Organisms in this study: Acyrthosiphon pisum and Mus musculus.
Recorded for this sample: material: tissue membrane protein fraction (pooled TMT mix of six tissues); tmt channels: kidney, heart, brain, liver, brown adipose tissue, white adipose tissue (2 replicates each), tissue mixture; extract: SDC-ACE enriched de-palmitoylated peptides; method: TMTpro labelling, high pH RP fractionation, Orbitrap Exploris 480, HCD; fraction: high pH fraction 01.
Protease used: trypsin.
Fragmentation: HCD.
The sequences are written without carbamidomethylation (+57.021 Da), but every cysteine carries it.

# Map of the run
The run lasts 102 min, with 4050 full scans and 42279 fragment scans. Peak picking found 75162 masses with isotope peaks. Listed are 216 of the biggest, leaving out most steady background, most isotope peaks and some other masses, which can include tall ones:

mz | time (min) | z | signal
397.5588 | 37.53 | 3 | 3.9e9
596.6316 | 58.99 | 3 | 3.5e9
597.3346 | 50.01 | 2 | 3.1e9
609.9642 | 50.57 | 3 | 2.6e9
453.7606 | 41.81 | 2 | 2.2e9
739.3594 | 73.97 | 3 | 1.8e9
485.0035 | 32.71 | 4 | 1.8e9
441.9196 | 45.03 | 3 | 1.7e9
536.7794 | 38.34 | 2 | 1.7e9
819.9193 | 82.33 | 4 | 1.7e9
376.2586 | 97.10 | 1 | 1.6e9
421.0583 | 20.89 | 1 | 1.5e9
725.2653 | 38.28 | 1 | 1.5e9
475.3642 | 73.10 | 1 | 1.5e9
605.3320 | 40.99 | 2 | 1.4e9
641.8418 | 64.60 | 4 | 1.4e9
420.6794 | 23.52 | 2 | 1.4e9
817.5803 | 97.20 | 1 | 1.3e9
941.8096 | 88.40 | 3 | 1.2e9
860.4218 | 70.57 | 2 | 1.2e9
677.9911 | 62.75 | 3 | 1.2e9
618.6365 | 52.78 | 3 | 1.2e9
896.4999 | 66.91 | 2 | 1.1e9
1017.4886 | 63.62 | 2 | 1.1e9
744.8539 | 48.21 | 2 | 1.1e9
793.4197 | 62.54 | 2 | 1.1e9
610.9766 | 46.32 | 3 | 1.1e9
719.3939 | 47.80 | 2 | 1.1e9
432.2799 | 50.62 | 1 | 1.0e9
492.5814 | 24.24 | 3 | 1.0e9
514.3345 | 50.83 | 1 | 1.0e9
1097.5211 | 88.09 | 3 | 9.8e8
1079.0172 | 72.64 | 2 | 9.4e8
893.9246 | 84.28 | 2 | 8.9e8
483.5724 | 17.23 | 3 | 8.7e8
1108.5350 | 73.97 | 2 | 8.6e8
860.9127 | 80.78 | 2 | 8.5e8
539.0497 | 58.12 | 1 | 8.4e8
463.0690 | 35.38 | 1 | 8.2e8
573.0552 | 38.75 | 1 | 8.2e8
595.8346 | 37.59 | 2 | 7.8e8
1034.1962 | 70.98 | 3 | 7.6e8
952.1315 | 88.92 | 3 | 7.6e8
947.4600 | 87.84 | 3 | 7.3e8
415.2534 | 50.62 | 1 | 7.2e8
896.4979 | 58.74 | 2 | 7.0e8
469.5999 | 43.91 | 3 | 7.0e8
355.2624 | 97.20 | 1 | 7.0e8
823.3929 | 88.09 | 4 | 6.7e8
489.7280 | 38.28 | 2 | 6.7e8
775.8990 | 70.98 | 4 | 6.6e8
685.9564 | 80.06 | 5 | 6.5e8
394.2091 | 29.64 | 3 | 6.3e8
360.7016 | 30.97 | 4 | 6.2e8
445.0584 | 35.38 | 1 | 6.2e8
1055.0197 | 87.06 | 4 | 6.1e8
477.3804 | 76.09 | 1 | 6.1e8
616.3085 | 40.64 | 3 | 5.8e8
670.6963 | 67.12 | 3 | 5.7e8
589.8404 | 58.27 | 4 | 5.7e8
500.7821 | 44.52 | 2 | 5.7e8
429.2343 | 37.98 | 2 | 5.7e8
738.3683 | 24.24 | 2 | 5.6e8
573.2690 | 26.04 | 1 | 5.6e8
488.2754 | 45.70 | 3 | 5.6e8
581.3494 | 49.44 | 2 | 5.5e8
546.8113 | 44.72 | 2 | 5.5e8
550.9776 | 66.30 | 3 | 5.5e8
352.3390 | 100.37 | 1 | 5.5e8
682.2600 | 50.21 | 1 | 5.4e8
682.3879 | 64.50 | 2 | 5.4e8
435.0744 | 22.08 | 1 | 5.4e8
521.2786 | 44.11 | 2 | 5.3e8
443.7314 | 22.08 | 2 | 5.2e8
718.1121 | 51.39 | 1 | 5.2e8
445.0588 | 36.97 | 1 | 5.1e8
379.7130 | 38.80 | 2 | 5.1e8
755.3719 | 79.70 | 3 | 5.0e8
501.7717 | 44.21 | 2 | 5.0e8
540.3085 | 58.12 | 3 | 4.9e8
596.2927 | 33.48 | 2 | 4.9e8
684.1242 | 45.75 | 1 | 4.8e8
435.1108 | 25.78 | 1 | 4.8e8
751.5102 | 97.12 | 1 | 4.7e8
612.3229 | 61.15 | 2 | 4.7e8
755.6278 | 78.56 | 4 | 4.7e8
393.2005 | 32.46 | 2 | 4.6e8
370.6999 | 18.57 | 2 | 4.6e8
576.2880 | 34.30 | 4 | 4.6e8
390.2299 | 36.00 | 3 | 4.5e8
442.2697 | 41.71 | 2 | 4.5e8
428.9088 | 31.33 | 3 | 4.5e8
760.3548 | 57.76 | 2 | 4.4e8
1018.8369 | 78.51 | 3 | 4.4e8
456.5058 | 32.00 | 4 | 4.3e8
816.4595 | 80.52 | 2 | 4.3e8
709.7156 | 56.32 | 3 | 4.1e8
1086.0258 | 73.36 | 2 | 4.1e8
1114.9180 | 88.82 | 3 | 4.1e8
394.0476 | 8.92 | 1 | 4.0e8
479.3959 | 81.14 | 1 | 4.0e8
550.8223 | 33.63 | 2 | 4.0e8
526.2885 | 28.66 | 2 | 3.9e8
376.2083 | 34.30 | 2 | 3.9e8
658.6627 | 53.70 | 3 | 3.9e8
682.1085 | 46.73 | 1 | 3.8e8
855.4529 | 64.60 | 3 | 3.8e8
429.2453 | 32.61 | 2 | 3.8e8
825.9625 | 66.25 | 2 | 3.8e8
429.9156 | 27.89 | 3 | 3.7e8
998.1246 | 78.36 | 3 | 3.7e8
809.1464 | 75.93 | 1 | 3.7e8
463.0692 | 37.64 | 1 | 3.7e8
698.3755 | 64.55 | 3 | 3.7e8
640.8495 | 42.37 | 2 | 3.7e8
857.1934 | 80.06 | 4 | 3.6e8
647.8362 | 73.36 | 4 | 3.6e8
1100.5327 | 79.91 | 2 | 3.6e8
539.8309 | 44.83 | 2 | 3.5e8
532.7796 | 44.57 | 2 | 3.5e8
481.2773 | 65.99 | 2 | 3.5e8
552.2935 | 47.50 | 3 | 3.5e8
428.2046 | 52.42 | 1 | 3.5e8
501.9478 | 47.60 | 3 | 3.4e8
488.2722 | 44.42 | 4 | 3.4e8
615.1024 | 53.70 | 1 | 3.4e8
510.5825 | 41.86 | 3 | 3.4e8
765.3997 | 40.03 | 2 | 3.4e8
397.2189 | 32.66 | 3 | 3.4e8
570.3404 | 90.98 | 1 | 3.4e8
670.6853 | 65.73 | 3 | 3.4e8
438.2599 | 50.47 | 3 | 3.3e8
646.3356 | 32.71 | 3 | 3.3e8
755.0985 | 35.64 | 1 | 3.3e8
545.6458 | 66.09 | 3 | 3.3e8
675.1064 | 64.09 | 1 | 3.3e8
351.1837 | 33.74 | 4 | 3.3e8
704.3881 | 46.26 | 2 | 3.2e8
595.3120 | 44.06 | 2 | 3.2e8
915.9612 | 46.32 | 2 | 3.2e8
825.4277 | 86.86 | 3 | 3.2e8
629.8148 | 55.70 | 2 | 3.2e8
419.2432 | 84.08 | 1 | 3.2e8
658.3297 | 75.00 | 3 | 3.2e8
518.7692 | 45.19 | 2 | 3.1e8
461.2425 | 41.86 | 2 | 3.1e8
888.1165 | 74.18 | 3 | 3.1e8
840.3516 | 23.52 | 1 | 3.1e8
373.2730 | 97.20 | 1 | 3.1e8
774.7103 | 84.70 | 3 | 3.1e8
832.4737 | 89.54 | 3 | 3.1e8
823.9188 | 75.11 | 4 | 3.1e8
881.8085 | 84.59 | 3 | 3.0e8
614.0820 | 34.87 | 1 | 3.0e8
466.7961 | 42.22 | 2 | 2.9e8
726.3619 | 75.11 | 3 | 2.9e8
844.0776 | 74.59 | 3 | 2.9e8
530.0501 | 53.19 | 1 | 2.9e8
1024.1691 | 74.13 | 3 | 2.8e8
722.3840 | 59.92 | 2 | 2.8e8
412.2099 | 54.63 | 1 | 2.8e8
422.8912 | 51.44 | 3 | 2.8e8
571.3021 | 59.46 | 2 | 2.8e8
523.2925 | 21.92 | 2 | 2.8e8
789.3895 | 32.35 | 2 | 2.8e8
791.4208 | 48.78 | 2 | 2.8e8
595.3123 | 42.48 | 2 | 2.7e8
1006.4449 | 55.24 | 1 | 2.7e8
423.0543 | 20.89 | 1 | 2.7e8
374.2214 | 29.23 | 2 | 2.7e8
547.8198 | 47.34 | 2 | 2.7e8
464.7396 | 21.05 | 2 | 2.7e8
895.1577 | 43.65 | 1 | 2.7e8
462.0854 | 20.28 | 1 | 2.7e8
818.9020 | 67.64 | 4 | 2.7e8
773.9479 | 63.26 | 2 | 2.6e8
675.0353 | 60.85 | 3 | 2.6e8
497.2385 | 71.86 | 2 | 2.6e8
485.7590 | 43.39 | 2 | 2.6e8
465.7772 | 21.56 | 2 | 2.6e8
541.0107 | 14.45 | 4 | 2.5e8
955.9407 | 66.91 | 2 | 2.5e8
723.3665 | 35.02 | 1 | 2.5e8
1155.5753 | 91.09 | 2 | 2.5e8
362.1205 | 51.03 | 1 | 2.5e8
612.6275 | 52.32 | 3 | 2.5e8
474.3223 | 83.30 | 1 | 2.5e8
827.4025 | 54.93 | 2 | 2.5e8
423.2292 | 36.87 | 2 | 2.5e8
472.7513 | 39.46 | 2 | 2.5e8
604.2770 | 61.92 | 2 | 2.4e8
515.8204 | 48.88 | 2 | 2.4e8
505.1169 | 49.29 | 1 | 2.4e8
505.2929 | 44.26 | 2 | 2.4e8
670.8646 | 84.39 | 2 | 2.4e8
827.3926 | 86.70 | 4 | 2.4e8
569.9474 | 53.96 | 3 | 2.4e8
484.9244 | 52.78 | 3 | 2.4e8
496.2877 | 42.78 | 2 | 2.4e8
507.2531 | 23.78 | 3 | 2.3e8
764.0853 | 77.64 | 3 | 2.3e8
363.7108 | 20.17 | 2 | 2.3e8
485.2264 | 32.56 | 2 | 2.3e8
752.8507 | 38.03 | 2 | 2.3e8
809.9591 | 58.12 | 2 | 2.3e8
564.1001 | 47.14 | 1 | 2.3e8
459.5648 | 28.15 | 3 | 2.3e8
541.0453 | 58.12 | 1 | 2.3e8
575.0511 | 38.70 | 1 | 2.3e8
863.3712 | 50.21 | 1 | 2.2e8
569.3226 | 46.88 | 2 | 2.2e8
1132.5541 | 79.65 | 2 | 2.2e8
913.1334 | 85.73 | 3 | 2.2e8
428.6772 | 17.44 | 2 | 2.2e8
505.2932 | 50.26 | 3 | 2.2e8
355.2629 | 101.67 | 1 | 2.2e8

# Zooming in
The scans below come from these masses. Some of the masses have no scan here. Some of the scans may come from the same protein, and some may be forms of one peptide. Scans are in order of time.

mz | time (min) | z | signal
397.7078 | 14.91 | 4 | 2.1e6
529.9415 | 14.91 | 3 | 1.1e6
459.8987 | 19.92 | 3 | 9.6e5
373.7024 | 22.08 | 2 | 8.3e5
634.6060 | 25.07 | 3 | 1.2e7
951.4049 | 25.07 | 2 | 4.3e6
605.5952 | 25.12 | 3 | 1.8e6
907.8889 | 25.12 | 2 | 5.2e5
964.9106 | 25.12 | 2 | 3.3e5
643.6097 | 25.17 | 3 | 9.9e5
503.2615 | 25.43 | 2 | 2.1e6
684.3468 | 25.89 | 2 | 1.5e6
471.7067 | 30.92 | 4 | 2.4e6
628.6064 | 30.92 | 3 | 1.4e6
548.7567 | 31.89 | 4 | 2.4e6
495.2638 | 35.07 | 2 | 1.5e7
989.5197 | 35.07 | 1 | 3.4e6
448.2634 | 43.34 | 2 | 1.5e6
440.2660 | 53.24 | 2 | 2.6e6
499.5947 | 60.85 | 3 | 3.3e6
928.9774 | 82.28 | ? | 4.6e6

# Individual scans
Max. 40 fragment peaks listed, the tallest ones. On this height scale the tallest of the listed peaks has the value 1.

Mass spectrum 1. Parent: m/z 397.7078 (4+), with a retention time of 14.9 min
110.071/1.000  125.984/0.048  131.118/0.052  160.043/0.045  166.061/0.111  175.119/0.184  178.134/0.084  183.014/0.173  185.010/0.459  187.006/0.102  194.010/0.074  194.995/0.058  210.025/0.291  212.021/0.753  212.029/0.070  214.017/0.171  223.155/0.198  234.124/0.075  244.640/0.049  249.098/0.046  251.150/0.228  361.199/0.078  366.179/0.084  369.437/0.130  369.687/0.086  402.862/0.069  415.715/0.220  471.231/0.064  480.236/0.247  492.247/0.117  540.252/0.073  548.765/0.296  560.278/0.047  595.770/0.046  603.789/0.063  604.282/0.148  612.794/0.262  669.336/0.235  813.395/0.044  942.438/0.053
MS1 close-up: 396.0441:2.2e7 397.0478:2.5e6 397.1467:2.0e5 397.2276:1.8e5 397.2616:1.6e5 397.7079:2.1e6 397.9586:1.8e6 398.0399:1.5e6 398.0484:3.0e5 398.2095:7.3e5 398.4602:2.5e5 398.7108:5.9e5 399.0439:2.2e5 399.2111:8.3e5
Potential peptides:
1) LHLQHENRQQER, 0.99
Protein: Adenylate cyclase type 6 (Adcy6, Q01341)
Fragment assignments:
110.071,imm H
175.119,y1
223.155,a2
251.150,b2
366.179,y8+++
369.437,y11++++
369.687,y11++++ isotope
415.715,y6++
471.231,y7-H2O++
480.236,y7++
492.247,y11+++
540.252,y8-NH3++
548.765,y8++
560.278,y4
603.789,y9-H2O++
604.282,y9-NH3++
612.794,y9++
669.336,y10++
813.395,y6-NH3
942.438,y7-NH3

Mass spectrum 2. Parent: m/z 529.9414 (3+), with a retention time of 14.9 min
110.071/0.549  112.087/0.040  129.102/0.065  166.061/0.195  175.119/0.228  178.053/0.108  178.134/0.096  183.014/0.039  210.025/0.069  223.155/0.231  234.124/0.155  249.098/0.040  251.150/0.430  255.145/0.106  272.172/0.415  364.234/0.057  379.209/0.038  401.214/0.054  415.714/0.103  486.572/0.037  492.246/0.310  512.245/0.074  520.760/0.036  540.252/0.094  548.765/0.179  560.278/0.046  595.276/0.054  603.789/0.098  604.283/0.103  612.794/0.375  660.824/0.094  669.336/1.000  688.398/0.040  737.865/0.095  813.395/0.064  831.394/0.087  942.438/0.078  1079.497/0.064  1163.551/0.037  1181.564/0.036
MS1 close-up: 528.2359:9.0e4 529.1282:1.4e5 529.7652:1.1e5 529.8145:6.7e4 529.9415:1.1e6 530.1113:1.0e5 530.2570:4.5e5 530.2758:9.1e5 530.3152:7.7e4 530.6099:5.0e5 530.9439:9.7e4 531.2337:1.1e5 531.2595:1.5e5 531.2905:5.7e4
The same neutral mass as scan 1, in a different charge state and at about the same time. The peaks in common include that scan's b2, y1, y4, y6++, y8++, y9++, y10++ and y11+++.
Potential peptides:
1) LHLQHENRQQER, 0.99
Protein: Adenylate cyclase type 6 (Adcy6, Q01341)
Fragment assignments:
110.071,imm H
112.087,imm R-NH3
175.119,y1
223.155,a2
251.150,b2
364.234,b3
379.209,int. HLQ
415.714,y6++
492.246,y11+++
540.252,y8-NH3++
548.765,y8++
560.278,y4
603.789,y9-H2O++
604.283,y9-NH3++
612.794,y9++
660.824,y10-NH3++
669.336,y10++
737.865,y11++
813.395,y6-NH3
942.438,y7-NH3
1079.497,y8-NH3

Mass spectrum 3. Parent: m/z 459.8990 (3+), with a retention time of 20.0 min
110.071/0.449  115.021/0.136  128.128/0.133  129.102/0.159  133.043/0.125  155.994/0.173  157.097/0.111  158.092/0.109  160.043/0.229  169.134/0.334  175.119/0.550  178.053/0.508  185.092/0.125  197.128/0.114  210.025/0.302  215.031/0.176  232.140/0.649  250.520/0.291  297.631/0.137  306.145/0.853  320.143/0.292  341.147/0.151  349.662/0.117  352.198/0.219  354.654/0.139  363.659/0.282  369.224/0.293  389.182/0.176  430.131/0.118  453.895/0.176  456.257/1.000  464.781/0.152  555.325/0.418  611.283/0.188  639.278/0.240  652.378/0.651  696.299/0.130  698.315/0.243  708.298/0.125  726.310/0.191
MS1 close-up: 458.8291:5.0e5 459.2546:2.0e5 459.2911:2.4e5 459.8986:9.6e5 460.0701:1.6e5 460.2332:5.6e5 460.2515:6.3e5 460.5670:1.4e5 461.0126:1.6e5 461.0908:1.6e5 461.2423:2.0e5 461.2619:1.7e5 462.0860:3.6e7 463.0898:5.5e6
Potential peptides:
1) CQRGHSPVSPPR, 0.99
Protein: PGC-1 and ERR-induced regulator in muscle protein 1 (Perm1, Q149B8)
Fragment assignments:
110.071,imm H
133.043,a1
157.097,int. SP-CO
158.092,y1-NH3
169.134,int. PV-CO
175.119,y1
185.092,int. SP
197.128,int. PV
320.143,b5++
352.198,y3-NH3
354.654,b6-H2O++
363.659,b6++
369.224,y3
453.895,precursor-H2O+++
456.257,y4
555.325,y5
611.283,a5
639.278,b5
652.378,y6
698.315,a6
708.298,b6-H2O
726.310,b6

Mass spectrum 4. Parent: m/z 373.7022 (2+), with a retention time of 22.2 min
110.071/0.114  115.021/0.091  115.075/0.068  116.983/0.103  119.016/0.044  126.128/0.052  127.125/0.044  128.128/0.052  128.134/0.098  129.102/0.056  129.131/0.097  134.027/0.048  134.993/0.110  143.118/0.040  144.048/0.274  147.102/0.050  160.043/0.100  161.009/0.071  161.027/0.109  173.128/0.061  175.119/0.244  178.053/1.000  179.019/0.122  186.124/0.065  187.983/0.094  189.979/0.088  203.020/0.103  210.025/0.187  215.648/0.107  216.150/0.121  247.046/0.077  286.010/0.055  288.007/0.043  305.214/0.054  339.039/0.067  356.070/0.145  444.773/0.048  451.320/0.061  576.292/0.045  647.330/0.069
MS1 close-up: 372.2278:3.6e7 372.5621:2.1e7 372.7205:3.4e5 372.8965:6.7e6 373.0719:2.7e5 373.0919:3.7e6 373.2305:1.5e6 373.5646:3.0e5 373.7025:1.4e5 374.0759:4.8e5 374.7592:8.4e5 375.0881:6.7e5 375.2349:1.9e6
Potential peptides: none found

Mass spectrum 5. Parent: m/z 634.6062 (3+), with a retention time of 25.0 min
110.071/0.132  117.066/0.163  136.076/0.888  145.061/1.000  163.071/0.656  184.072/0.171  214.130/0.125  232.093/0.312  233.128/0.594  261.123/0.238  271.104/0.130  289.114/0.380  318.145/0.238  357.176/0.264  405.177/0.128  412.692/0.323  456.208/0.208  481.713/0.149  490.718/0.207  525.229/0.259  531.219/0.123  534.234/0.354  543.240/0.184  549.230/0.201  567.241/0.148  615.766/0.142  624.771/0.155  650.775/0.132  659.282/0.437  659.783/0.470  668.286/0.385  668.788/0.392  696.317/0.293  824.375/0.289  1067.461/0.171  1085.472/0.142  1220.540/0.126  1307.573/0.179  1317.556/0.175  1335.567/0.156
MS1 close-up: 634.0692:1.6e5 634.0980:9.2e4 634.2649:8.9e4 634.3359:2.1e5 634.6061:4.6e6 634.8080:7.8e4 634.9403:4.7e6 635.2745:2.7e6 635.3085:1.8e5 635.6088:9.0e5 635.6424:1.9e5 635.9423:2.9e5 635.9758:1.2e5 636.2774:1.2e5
Potential peptides:
1) GRHGSGSGQSSSYSPYGSGS, 0.90
Protein: Hornerin (HRNR, Q86YZ3, Homo sapiens), a common contaminant
Fragment assignments:
110.071,imm H
136.076,imm Y
145.061,y2-H2O
163.071,y2
214.130,b2
232.093,y3-H2O
233.128,int. PY-CO
261.123,int. PY
289.114,y4-H2O
318.145,int. PYG
405.177,int. SPYG
412.692,b9++
456.208,b10++
490.718,b11-H2O++
534.234,b12-H2O++
543.240,b12++
549.230,y6-H2O
567.241,y6
615.766,b13-H2O++
624.771,b13++
659.282,b14-H2O++
659.783,b14-H2O++ isotope
668.286,b14++
668.788,b14++ isotope
696.317,b8
824.375,b9
1067.461,b12-H2O
1085.472,b12
1307.573,a14
1317.556,b14-H2O
1335.567,b14

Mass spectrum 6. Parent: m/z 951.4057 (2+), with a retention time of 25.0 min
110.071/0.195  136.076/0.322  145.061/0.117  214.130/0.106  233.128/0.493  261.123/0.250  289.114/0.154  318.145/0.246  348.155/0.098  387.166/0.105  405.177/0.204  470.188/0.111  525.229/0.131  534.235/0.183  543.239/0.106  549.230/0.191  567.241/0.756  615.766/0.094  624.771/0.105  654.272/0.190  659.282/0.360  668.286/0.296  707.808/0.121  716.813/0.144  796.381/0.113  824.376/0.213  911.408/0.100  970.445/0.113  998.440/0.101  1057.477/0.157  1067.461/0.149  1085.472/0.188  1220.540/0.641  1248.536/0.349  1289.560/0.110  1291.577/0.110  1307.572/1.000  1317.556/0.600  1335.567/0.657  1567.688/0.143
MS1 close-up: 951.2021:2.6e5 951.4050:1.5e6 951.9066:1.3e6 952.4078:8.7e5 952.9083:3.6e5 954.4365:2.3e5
The same neutral mass as scan 5, in a different charge state and at about the same time. Shared peaks include that scan's b2, b9, b12, b12++, b13++, b14, b14++ and y6.
Potential peptides:
1) GRHGSGSGQSSSYSPYGSGS, 0.90
Protein: Hornerin (HRNR, Q86YZ3, Homo sapiens), a common contaminant
Fragment assignments:
110.071,imm H
136.076,imm Y
145.061,y2-H2O
214.130,b2
233.128,int. PY-CO
261.123,int. PY
289.114,y4-H2O
318.145,int. PYG
348.155,int. YSP
405.177,int. SPYG
470.188,y5
534.235,b12-H2O++
543.239,b12++
549.230,y6-H2O
567.241,y6
615.766,b13-H2O++
624.771,b13++
654.272,y7
659.282,b14-H2O++
668.286,b14++
707.808,b15-H2O++
716.813,b15++
796.381,a9
824.376,b9
911.408,b10
970.445,a11
998.440,b11
1057.477,a12
1067.461,b12-H2O
1085.472,b12
1220.540,a13
1248.536,b13
1307.572,a14
1317.556,b14-H2O
1335.567,b14

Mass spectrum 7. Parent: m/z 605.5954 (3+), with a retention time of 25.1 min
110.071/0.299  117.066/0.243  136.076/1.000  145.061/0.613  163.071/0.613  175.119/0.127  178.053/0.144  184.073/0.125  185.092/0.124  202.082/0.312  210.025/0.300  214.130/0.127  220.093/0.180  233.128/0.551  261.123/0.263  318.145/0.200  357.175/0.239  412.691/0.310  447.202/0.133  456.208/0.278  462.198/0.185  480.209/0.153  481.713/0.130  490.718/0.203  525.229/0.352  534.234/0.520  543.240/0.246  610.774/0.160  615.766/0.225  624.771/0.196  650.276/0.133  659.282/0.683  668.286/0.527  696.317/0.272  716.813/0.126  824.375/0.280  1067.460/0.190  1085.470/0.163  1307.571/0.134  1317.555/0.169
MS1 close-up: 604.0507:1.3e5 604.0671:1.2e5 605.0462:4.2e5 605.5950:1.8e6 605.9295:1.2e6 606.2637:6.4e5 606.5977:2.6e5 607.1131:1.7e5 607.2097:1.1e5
Compared with scan 5, this peptide measures about 87.03 Da lighter. The peaks in common include that scan's b8, b9, b9++, b10++, b12, b12++, b13++ and b14++. Shifted by that mass: that scan's y6 to 480.209 (y5 here).
Potential peptides:
1) GRHGSGSGQSSSYSPYGSG, 0.99
Protein: Hornerin (HRNR, Q86YZ3, Homo sapiens), a common contaminant
Fragment assignments:
110.071,imm H
136.076,imm Y
145.061,y2-H2O
163.071,y2
185.092,int. SP
202.082,y3-H2O
214.130,b2
220.093,y3
233.128,int. PY-CO
261.123,int. PY
318.145,int. PYG
412.691,b9++
447.202,b10-H2O++
456.208,b10++
462.198,y5-H2O
480.209,y5
490.718,b11-H2O++
534.234,b12-H2O++
543.240,b12++
615.766,b13-H2O++
624.771,b13++
659.282,b14-H2O++
668.286,b14++
696.317,b8
716.813,b15++
824.375,b9
1067.460,b12-H2O
1085.470,b12
1317.555,b14-H2O

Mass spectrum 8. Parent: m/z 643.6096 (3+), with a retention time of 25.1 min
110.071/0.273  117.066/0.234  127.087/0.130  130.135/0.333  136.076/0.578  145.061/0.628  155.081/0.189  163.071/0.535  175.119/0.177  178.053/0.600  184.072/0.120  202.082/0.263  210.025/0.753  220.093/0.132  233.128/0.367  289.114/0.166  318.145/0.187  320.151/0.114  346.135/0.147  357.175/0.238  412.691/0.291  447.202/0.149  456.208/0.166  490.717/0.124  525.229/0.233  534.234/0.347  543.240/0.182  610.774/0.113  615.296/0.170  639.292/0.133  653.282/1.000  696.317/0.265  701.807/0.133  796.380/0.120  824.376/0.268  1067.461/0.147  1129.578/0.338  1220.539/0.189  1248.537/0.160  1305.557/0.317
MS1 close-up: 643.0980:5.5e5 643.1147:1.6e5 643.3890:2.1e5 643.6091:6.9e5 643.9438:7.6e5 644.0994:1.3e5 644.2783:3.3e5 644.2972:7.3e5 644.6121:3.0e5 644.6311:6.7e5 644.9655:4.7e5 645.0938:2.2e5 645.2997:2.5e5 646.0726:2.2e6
Potential peptides:
1) GRHGSGSGQSSSYGPYGSGSG, 0.99
Protein: Hornerin (HRNR, Q86YZ3, Homo sapiens), a common contaminant
Fragment assignments:
110.071,imm H
127.087,int. GP-CO
136.076,imm Y
145.061,y2-H2O
155.081,int. GP
163.071,y2
202.082,y3-H2O
220.093,y3
289.114,y4-H2O
318.145,int. YGP
320.151,b7++
346.135,y5-H2O
412.691,b9++
447.202,b10-H2O++
456.208,b10++
490.717,b11-H2O++
534.234,b12-H2O++
543.240,b12++
639.292,b7
653.282,b14++
696.317,b8
701.807,b15++
796.380,a9
824.376,b9
1067.461,b12-H2O
1220.539,a13
1248.537,b13
1305.557,b14

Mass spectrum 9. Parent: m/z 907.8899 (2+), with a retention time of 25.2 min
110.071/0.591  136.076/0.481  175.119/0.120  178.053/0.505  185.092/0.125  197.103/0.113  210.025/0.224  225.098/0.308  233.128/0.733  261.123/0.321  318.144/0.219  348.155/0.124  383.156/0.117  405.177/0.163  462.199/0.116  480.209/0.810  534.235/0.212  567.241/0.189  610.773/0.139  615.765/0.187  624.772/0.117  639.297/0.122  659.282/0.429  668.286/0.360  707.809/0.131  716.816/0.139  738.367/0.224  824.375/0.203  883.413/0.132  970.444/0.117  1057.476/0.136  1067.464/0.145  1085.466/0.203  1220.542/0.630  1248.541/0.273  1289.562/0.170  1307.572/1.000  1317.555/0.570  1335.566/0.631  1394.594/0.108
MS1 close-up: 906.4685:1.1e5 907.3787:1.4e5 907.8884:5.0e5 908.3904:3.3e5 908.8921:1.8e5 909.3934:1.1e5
Same neutral mass as scan 7, in a different charge state and at about the same time. Shared peaks include that scan's b9, b12, b13++, b14++, b15++ and y5.
Potential peptides:
1) GRHGSGSGQSSSYSPYGSG, 0.90
Protein: Hornerin (HRNR, Q86YZ3, Homo sapiens), a common contaminant
Fragment assignments:
110.071,imm H
136.076,imm Y
185.092,int. SP
197.103,b2-NH3
233.128,int. PY-CO
261.123,int. PY
318.144,int. PYG
348.155,int. YSP
383.156,y4
405.177,int. SPYG
462.199,y5-H2O
480.209,y5
534.235,b12-H2O++
567.241,y6
615.765,b13-H2O++
624.772,b13++
639.297,b7
659.282,b14-H2O++
668.286,b14++
707.809,b15-H2O++
716.816,b15++
824.375,b9
1057.476,a12
1067.464,b12-H2O
1085.466,b12
1220.542,a13
1248.541,b13
1307.572,a14
1317.555,b14-H2O
1335.566,b14

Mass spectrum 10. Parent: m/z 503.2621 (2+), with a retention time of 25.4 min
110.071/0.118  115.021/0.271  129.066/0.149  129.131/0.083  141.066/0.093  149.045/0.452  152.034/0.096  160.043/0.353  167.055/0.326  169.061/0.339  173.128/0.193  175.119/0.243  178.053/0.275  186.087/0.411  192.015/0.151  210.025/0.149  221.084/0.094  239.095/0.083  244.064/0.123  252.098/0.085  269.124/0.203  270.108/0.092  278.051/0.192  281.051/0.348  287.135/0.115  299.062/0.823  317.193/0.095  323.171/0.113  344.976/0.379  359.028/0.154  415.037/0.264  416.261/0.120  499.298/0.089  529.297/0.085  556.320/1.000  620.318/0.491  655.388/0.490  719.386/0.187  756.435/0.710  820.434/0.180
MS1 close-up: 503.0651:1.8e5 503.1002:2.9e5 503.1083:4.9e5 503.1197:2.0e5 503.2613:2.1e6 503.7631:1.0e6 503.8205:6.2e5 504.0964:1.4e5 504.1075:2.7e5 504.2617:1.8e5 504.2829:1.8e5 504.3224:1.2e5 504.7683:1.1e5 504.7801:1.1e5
Potential peptides:
1) GQTVGM(ox)VAAR, 0.99
Protein: N-acetyltransferase family 8 member 3 (Nat8f3, Q9JIY8) (or a close relative)
Fragment assignments:
169.061,b2-NH3
175.119,y1
186.087,b2
269.124,b3-H2O
270.108,b3-NH3
287.135,b3
317.193,y3
416.261,y4
499.298,y5-CH4SO
556.320,y6-CH4SO
620.318,y6
655.388,y7-CH4SO
719.386,y7
756.435,y8-CH4SO
820.434,y8

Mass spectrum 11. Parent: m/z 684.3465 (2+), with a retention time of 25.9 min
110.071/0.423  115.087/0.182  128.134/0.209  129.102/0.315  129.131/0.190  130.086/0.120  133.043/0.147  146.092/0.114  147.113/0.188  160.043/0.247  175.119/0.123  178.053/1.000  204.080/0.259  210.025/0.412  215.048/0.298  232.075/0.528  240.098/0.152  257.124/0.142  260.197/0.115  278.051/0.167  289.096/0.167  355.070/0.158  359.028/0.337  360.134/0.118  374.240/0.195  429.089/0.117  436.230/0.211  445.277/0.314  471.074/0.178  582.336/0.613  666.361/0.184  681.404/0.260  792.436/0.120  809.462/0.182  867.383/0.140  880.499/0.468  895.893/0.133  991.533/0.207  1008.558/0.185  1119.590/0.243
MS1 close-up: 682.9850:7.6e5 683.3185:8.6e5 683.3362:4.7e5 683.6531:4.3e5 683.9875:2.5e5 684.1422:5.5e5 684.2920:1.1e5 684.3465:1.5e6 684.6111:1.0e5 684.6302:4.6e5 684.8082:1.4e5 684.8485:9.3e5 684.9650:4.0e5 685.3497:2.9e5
Potential peptides:
1) ACQQAQVHANLK, 0.99
Protein: Multidrug and toxin extrusion protein 1 (Slc47a1, Q8K0H1)
Fragment assignments:
110.071,imm H
129.102,y1-H2O
130.086,y1-NH3
133.043,imm C(cam)
147.113,y1
204.080,a2
232.075,b2
257.124,int. QQ
260.197,y2
289.096,int. CQ
360.134,b3
374.240,y3
436.230,int. AQVH
445.277,y4
582.336,y5
681.404,y6
792.436,y7-NH3
809.462,y7
880.499,y8
991.533,y9-NH3
1008.558,y9
1119.590,y10-NH3

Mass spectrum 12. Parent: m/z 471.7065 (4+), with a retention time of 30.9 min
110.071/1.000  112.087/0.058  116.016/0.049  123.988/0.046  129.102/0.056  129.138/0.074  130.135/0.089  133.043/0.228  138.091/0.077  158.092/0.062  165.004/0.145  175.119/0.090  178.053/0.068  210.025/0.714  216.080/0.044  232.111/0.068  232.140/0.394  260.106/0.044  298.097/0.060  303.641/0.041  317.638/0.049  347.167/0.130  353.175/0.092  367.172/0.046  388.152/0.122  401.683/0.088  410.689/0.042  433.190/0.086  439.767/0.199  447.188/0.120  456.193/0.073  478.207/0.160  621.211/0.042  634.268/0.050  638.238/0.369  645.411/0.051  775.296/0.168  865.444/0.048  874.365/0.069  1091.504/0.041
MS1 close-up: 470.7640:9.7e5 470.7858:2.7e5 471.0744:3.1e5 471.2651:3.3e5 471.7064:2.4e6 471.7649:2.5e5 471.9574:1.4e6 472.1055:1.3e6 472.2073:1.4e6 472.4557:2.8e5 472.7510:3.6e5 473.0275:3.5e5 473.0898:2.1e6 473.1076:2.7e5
Potential peptides:
1) EDHRNVCVVHCMDGR, 0.99
Protein: Cyclin-G-associated kinase (Gak, Q99KY4)
Fragment assignments:
110.071,imm H
112.087,imm R-NH3
133.043,imm C(cam)
158.092,y1-NH3
175.119,y1
232.111,int. VC-CO
232.140,y2
260.106,int. VC
298.097,int. HC
317.638,b5-H2O++
347.167,y3
367.172,b6-H2O++
388.152,y6++
410.689,y13++++
447.188,b7-H2O++
456.193,b7++
478.207,y4
621.211,y5-NH3
634.268,b5-H2O
638.238,y5
775.296,y6
874.365,y7
1091.504,b9-H2O

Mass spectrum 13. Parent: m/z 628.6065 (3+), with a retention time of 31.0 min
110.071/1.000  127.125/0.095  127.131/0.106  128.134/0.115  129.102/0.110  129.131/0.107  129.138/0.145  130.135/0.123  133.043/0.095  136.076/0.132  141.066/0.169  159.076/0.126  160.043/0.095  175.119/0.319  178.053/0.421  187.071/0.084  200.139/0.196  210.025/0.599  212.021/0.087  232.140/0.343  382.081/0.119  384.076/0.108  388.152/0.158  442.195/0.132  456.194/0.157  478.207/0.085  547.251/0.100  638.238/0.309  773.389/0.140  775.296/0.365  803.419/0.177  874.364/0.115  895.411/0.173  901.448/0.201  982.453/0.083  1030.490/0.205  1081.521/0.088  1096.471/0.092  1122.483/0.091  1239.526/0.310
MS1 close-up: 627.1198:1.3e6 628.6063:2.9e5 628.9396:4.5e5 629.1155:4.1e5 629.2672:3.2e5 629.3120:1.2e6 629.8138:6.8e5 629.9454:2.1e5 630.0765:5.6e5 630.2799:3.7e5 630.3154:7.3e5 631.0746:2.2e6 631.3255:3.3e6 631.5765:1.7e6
Same neutral mass as scan 12, at another charge and at about the same time. Recurring here: that scan's b7++, y1, y2, y4, y5, y6, y6++ and y7.
Potential peptides:
1) EDHRNVCVVHCMDGR, 0.99
Protein: Cyclin-G-associated kinase (Gak, Q99KY4)
Fragment assignments:
110.071,imm H
133.043,imm C(cam)
175.119,y1
232.140,y2
388.152,y6++
456.194,b7++
478.207,y4
547.251,y13+++
638.238,y5
775.296,y6
874.364,y7

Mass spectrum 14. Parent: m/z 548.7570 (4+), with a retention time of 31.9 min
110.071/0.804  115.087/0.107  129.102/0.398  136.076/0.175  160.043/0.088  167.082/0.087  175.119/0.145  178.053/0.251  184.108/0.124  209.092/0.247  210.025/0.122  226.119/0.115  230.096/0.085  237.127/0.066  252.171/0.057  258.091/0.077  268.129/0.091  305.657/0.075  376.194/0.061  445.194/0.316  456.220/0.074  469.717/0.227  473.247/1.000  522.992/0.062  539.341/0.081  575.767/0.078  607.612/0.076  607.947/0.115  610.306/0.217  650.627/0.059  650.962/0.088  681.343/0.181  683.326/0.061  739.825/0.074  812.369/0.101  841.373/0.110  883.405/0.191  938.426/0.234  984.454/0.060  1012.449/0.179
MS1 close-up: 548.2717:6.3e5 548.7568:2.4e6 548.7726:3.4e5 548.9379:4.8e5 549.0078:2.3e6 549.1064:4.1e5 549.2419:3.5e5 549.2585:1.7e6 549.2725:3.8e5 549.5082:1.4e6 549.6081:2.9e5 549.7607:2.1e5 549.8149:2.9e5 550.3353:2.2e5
Potential peptides:
1) NKEWRPQDAEPCAHPNSR, 0.98
Protein: Phosphoenolpyruvate carboxykinase, cytosolic [GTP] (Pck1, Q9Z2V4)
Fragment assignments:
110.071,imm H
175.119,y1
226.119,b2-NH3
230.096,int. PC-CO
237.127,y4++
258.091,int. PC
305.657,y5++
376.194,y3
456.220,y4-NH3
469.717,y8++
473.247,y4
607.612,y15+++
607.947,y15+++ isotope
610.306,y5
650.627,y16+++
650.962,y16+++ isotope
681.343,y6
739.825,y13++
841.373,y7
938.426,y8

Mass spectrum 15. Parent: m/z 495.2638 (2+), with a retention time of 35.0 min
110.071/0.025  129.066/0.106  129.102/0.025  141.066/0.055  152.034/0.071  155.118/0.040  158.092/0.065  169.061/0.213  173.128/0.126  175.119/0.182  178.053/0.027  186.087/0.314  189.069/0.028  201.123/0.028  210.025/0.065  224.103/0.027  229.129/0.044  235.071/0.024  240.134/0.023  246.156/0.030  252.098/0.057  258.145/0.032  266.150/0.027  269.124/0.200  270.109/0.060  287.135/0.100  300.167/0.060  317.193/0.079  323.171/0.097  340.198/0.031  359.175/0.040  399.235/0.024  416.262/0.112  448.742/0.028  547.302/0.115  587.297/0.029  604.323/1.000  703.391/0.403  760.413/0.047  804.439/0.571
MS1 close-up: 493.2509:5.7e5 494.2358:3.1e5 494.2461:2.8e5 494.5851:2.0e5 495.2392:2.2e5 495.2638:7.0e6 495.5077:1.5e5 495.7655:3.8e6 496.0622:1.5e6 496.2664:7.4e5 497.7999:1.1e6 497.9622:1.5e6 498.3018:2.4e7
Against scan 10, this peptide measures about 16.00 Da lighter. The peaks in common include scan 10's b2, b3, y1, y3 and y4. Moved by the same mass: scan 10's y6 to 604.323, y7 to 703.391, y8 to 804.439.
Potential peptides:
1) GQTVGMVAAR, 0.99
Protein: N-acetyltransferase family 8 member 3 (Nat8f3, Q9JIY8) (or a close relative)
Fragment assignments:
158.092,a2
169.061,b2-NH3
173.128,int. TV-CO
175.119,y1
186.087,b2
189.069,int. GM
201.123,int. TV
229.129,y2-NH3
240.134,int. TVG-H2O
246.156,y2
258.145,int. TVG
269.124,b3-H2O
270.109,b3-NH3
287.135,b3
300.167,y3-NH3
317.193,y3
359.175,int. GMVA
399.235,y4-NH3
416.262,y4
547.302,y5
587.297,y6-NH3
604.323,y6
703.391,y7
804.439,y8

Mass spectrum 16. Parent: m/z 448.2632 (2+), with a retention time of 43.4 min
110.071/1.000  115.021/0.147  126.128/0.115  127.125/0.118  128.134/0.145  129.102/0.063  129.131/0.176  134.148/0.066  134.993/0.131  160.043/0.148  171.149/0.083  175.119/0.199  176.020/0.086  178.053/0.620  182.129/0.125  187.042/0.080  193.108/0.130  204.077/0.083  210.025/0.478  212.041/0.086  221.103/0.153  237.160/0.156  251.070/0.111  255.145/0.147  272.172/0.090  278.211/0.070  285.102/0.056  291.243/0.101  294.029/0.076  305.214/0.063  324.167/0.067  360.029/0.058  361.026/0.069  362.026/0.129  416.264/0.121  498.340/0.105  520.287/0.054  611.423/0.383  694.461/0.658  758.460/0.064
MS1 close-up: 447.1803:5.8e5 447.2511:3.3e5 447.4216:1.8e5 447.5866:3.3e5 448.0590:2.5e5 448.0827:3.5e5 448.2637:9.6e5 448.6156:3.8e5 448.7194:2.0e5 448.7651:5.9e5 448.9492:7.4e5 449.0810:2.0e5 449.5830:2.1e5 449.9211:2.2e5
Potential peptides:
1) HM(ox)LLLPR, 0.99
Protein: N-acetyltransferase family 8 member 3 (Nat8f3, Q9JIY8) (or a close relative)
Fragment assignments:
110.071,imm H
175.119,y1
221.103,b2-CH4SO
255.145,y2-NH3
272.172,y2
285.102,b2
416.264,precursor-CH4SO++
498.340,y4
611.423,y5
694.461,y6-CH4SO
758.460,y6

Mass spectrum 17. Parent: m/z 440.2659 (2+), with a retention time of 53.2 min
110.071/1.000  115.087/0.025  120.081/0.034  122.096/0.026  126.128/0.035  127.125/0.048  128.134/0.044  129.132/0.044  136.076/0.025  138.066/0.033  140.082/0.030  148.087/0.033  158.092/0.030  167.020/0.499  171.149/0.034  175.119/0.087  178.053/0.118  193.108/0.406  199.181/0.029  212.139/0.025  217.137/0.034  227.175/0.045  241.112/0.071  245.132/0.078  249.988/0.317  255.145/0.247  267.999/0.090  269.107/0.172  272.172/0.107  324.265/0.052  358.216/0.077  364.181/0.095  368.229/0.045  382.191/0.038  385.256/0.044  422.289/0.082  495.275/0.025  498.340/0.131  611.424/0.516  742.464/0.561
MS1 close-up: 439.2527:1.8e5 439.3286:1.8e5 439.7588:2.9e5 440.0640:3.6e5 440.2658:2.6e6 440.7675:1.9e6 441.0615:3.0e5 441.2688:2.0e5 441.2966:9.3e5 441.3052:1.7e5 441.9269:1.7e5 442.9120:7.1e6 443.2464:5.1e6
Against scan 16, the neutral mass is about 15.99 Da lighter. The peaks in common include that scan's y1, y2, y4 and y5. Shifted by that mass: scan 16's b2 to 269.107, y6 to 742.464.
Potential peptides:
1) HMLLLPR, 0.99
Protein: N-acetyltransferase family 8 member 3 (Nat8f3, Q9JIY8) (or a close relative)
Fragment assignments:
110.071,imm H
158.092,y1-NH3
175.119,y1
199.181,int. LL-CO
217.137,int. ML-CO
227.175,int. LL
241.112,a2
245.132,int. ML
255.145,y2-NH3
269.107,b2
272.172,y2
358.216,int. MLL
364.181,b3-H2O
368.229,y3-NH3
382.191,b3
385.256,y3
495.275,b4
498.340,y4
611.424,y5
742.464,y6

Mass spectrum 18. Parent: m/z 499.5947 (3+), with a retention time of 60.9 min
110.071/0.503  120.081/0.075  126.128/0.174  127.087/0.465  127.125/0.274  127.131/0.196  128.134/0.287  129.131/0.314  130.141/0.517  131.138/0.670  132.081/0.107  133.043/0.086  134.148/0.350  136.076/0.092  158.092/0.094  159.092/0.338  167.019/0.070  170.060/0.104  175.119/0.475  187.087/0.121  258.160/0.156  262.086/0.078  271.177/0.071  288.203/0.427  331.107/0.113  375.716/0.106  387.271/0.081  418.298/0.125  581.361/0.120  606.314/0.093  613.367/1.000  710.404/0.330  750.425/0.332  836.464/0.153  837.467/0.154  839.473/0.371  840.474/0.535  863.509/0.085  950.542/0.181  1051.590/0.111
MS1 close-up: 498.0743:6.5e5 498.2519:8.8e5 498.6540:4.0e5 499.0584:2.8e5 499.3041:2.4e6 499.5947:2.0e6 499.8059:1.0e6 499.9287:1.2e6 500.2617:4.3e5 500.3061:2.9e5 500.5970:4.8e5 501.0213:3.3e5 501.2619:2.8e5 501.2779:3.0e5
Potential peptides:
1) VWCTSLHPELVR, 0.95
Protein: Aldo-keto reductase family 1 member C21 (Akr1c21, Q91WR5)
Fragment assignments:
110.071,imm H
133.043,imm C(cam)
158.092,y1-NH3
159.092,imm W
175.119,y1
258.160,a2
375.716,y6++
387.271,y3
606.314,y10++
613.367,y5
750.425,y6
863.509,y7
950.542,y8
1051.590,y9

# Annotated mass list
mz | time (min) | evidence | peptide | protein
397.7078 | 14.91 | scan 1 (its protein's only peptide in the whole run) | LHLQHENRQQER | Adcy6 (rests on one peptide)
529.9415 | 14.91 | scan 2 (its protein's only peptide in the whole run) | LHLQHENRQQER | Adcy6 (rests on one peptide)
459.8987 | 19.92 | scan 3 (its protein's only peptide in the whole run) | CQRGHSPVSPPR | Perm1 (rests on one peptide)
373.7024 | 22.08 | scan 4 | no label | -
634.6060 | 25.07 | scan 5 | GRHGSGSGQSSSYSPYGSGS | HRNR of Homo sapiens, a contaminant
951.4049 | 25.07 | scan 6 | GRHGSGSGQSSSYSPYGSGS | HRNR of Homo sapiens, a contaminant
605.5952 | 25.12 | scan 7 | GRHGSGSGQSSSYSPYGSG | HRNR of Homo sapiens, a contaminant
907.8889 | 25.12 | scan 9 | GRHGSGSGQSSSYSPYGSG | HRNR of Homo sapiens, a contaminant
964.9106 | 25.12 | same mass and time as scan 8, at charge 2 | GRHGSGSGQSSSYGPYGSGSG | HRNR of Homo sapiens, a contaminant
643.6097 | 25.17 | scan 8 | GRHGSGSGQSSSYGPYGSGSG | HRNR of Homo sapiens, a contaminant
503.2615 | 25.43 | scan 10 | GQTVGM(ox)VAAR | Nat8f3 (or a close relative)
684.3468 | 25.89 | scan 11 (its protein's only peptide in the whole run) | ACQQAQVHANLK | Slc47a1 (rests on one peptide)
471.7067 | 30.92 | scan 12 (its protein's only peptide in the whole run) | EDHRNVCVVHCMDGR | Gak (rests on one peptide)
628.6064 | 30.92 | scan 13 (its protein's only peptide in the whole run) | EDHRNVCVVHCMDGR | Gak (rests on one peptide)
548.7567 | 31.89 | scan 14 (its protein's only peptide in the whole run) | NKEWRPQDAEPCAHPNSR | Pck1 (rests on one peptide)
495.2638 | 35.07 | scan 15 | GQTVGMVAAR | Nat8f3 (or a close relative)
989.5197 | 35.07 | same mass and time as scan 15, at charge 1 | GQTVGMVAAR | Nat8f3 (or a close relative)
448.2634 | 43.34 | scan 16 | HM(ox)LLLPR | Nat8f3 (or a close relative)
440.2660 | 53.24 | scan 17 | HMLLLPR | Nat8f3 (or a close relative)
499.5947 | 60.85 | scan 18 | VWCTSLHPELVR | Akr1c21
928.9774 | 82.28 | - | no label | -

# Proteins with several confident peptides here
- Scans 5, 6, 7, 8 and 9: 3 peptides of Hornerin (HRNR, Q86YZ3, Homo sapiens), a common contaminant. These scans cover residues 1482-1501 and 1952-1972 of its 2850 residues.
- Scans 10, 15, 16 and 17: 2 peptides of N-acetyltransferase family 8 member 3 (Nat8f3, Q9JIY8). These scans cover residues 35-41 and 116-125 of its 226 residues. Each could also come from a close relative.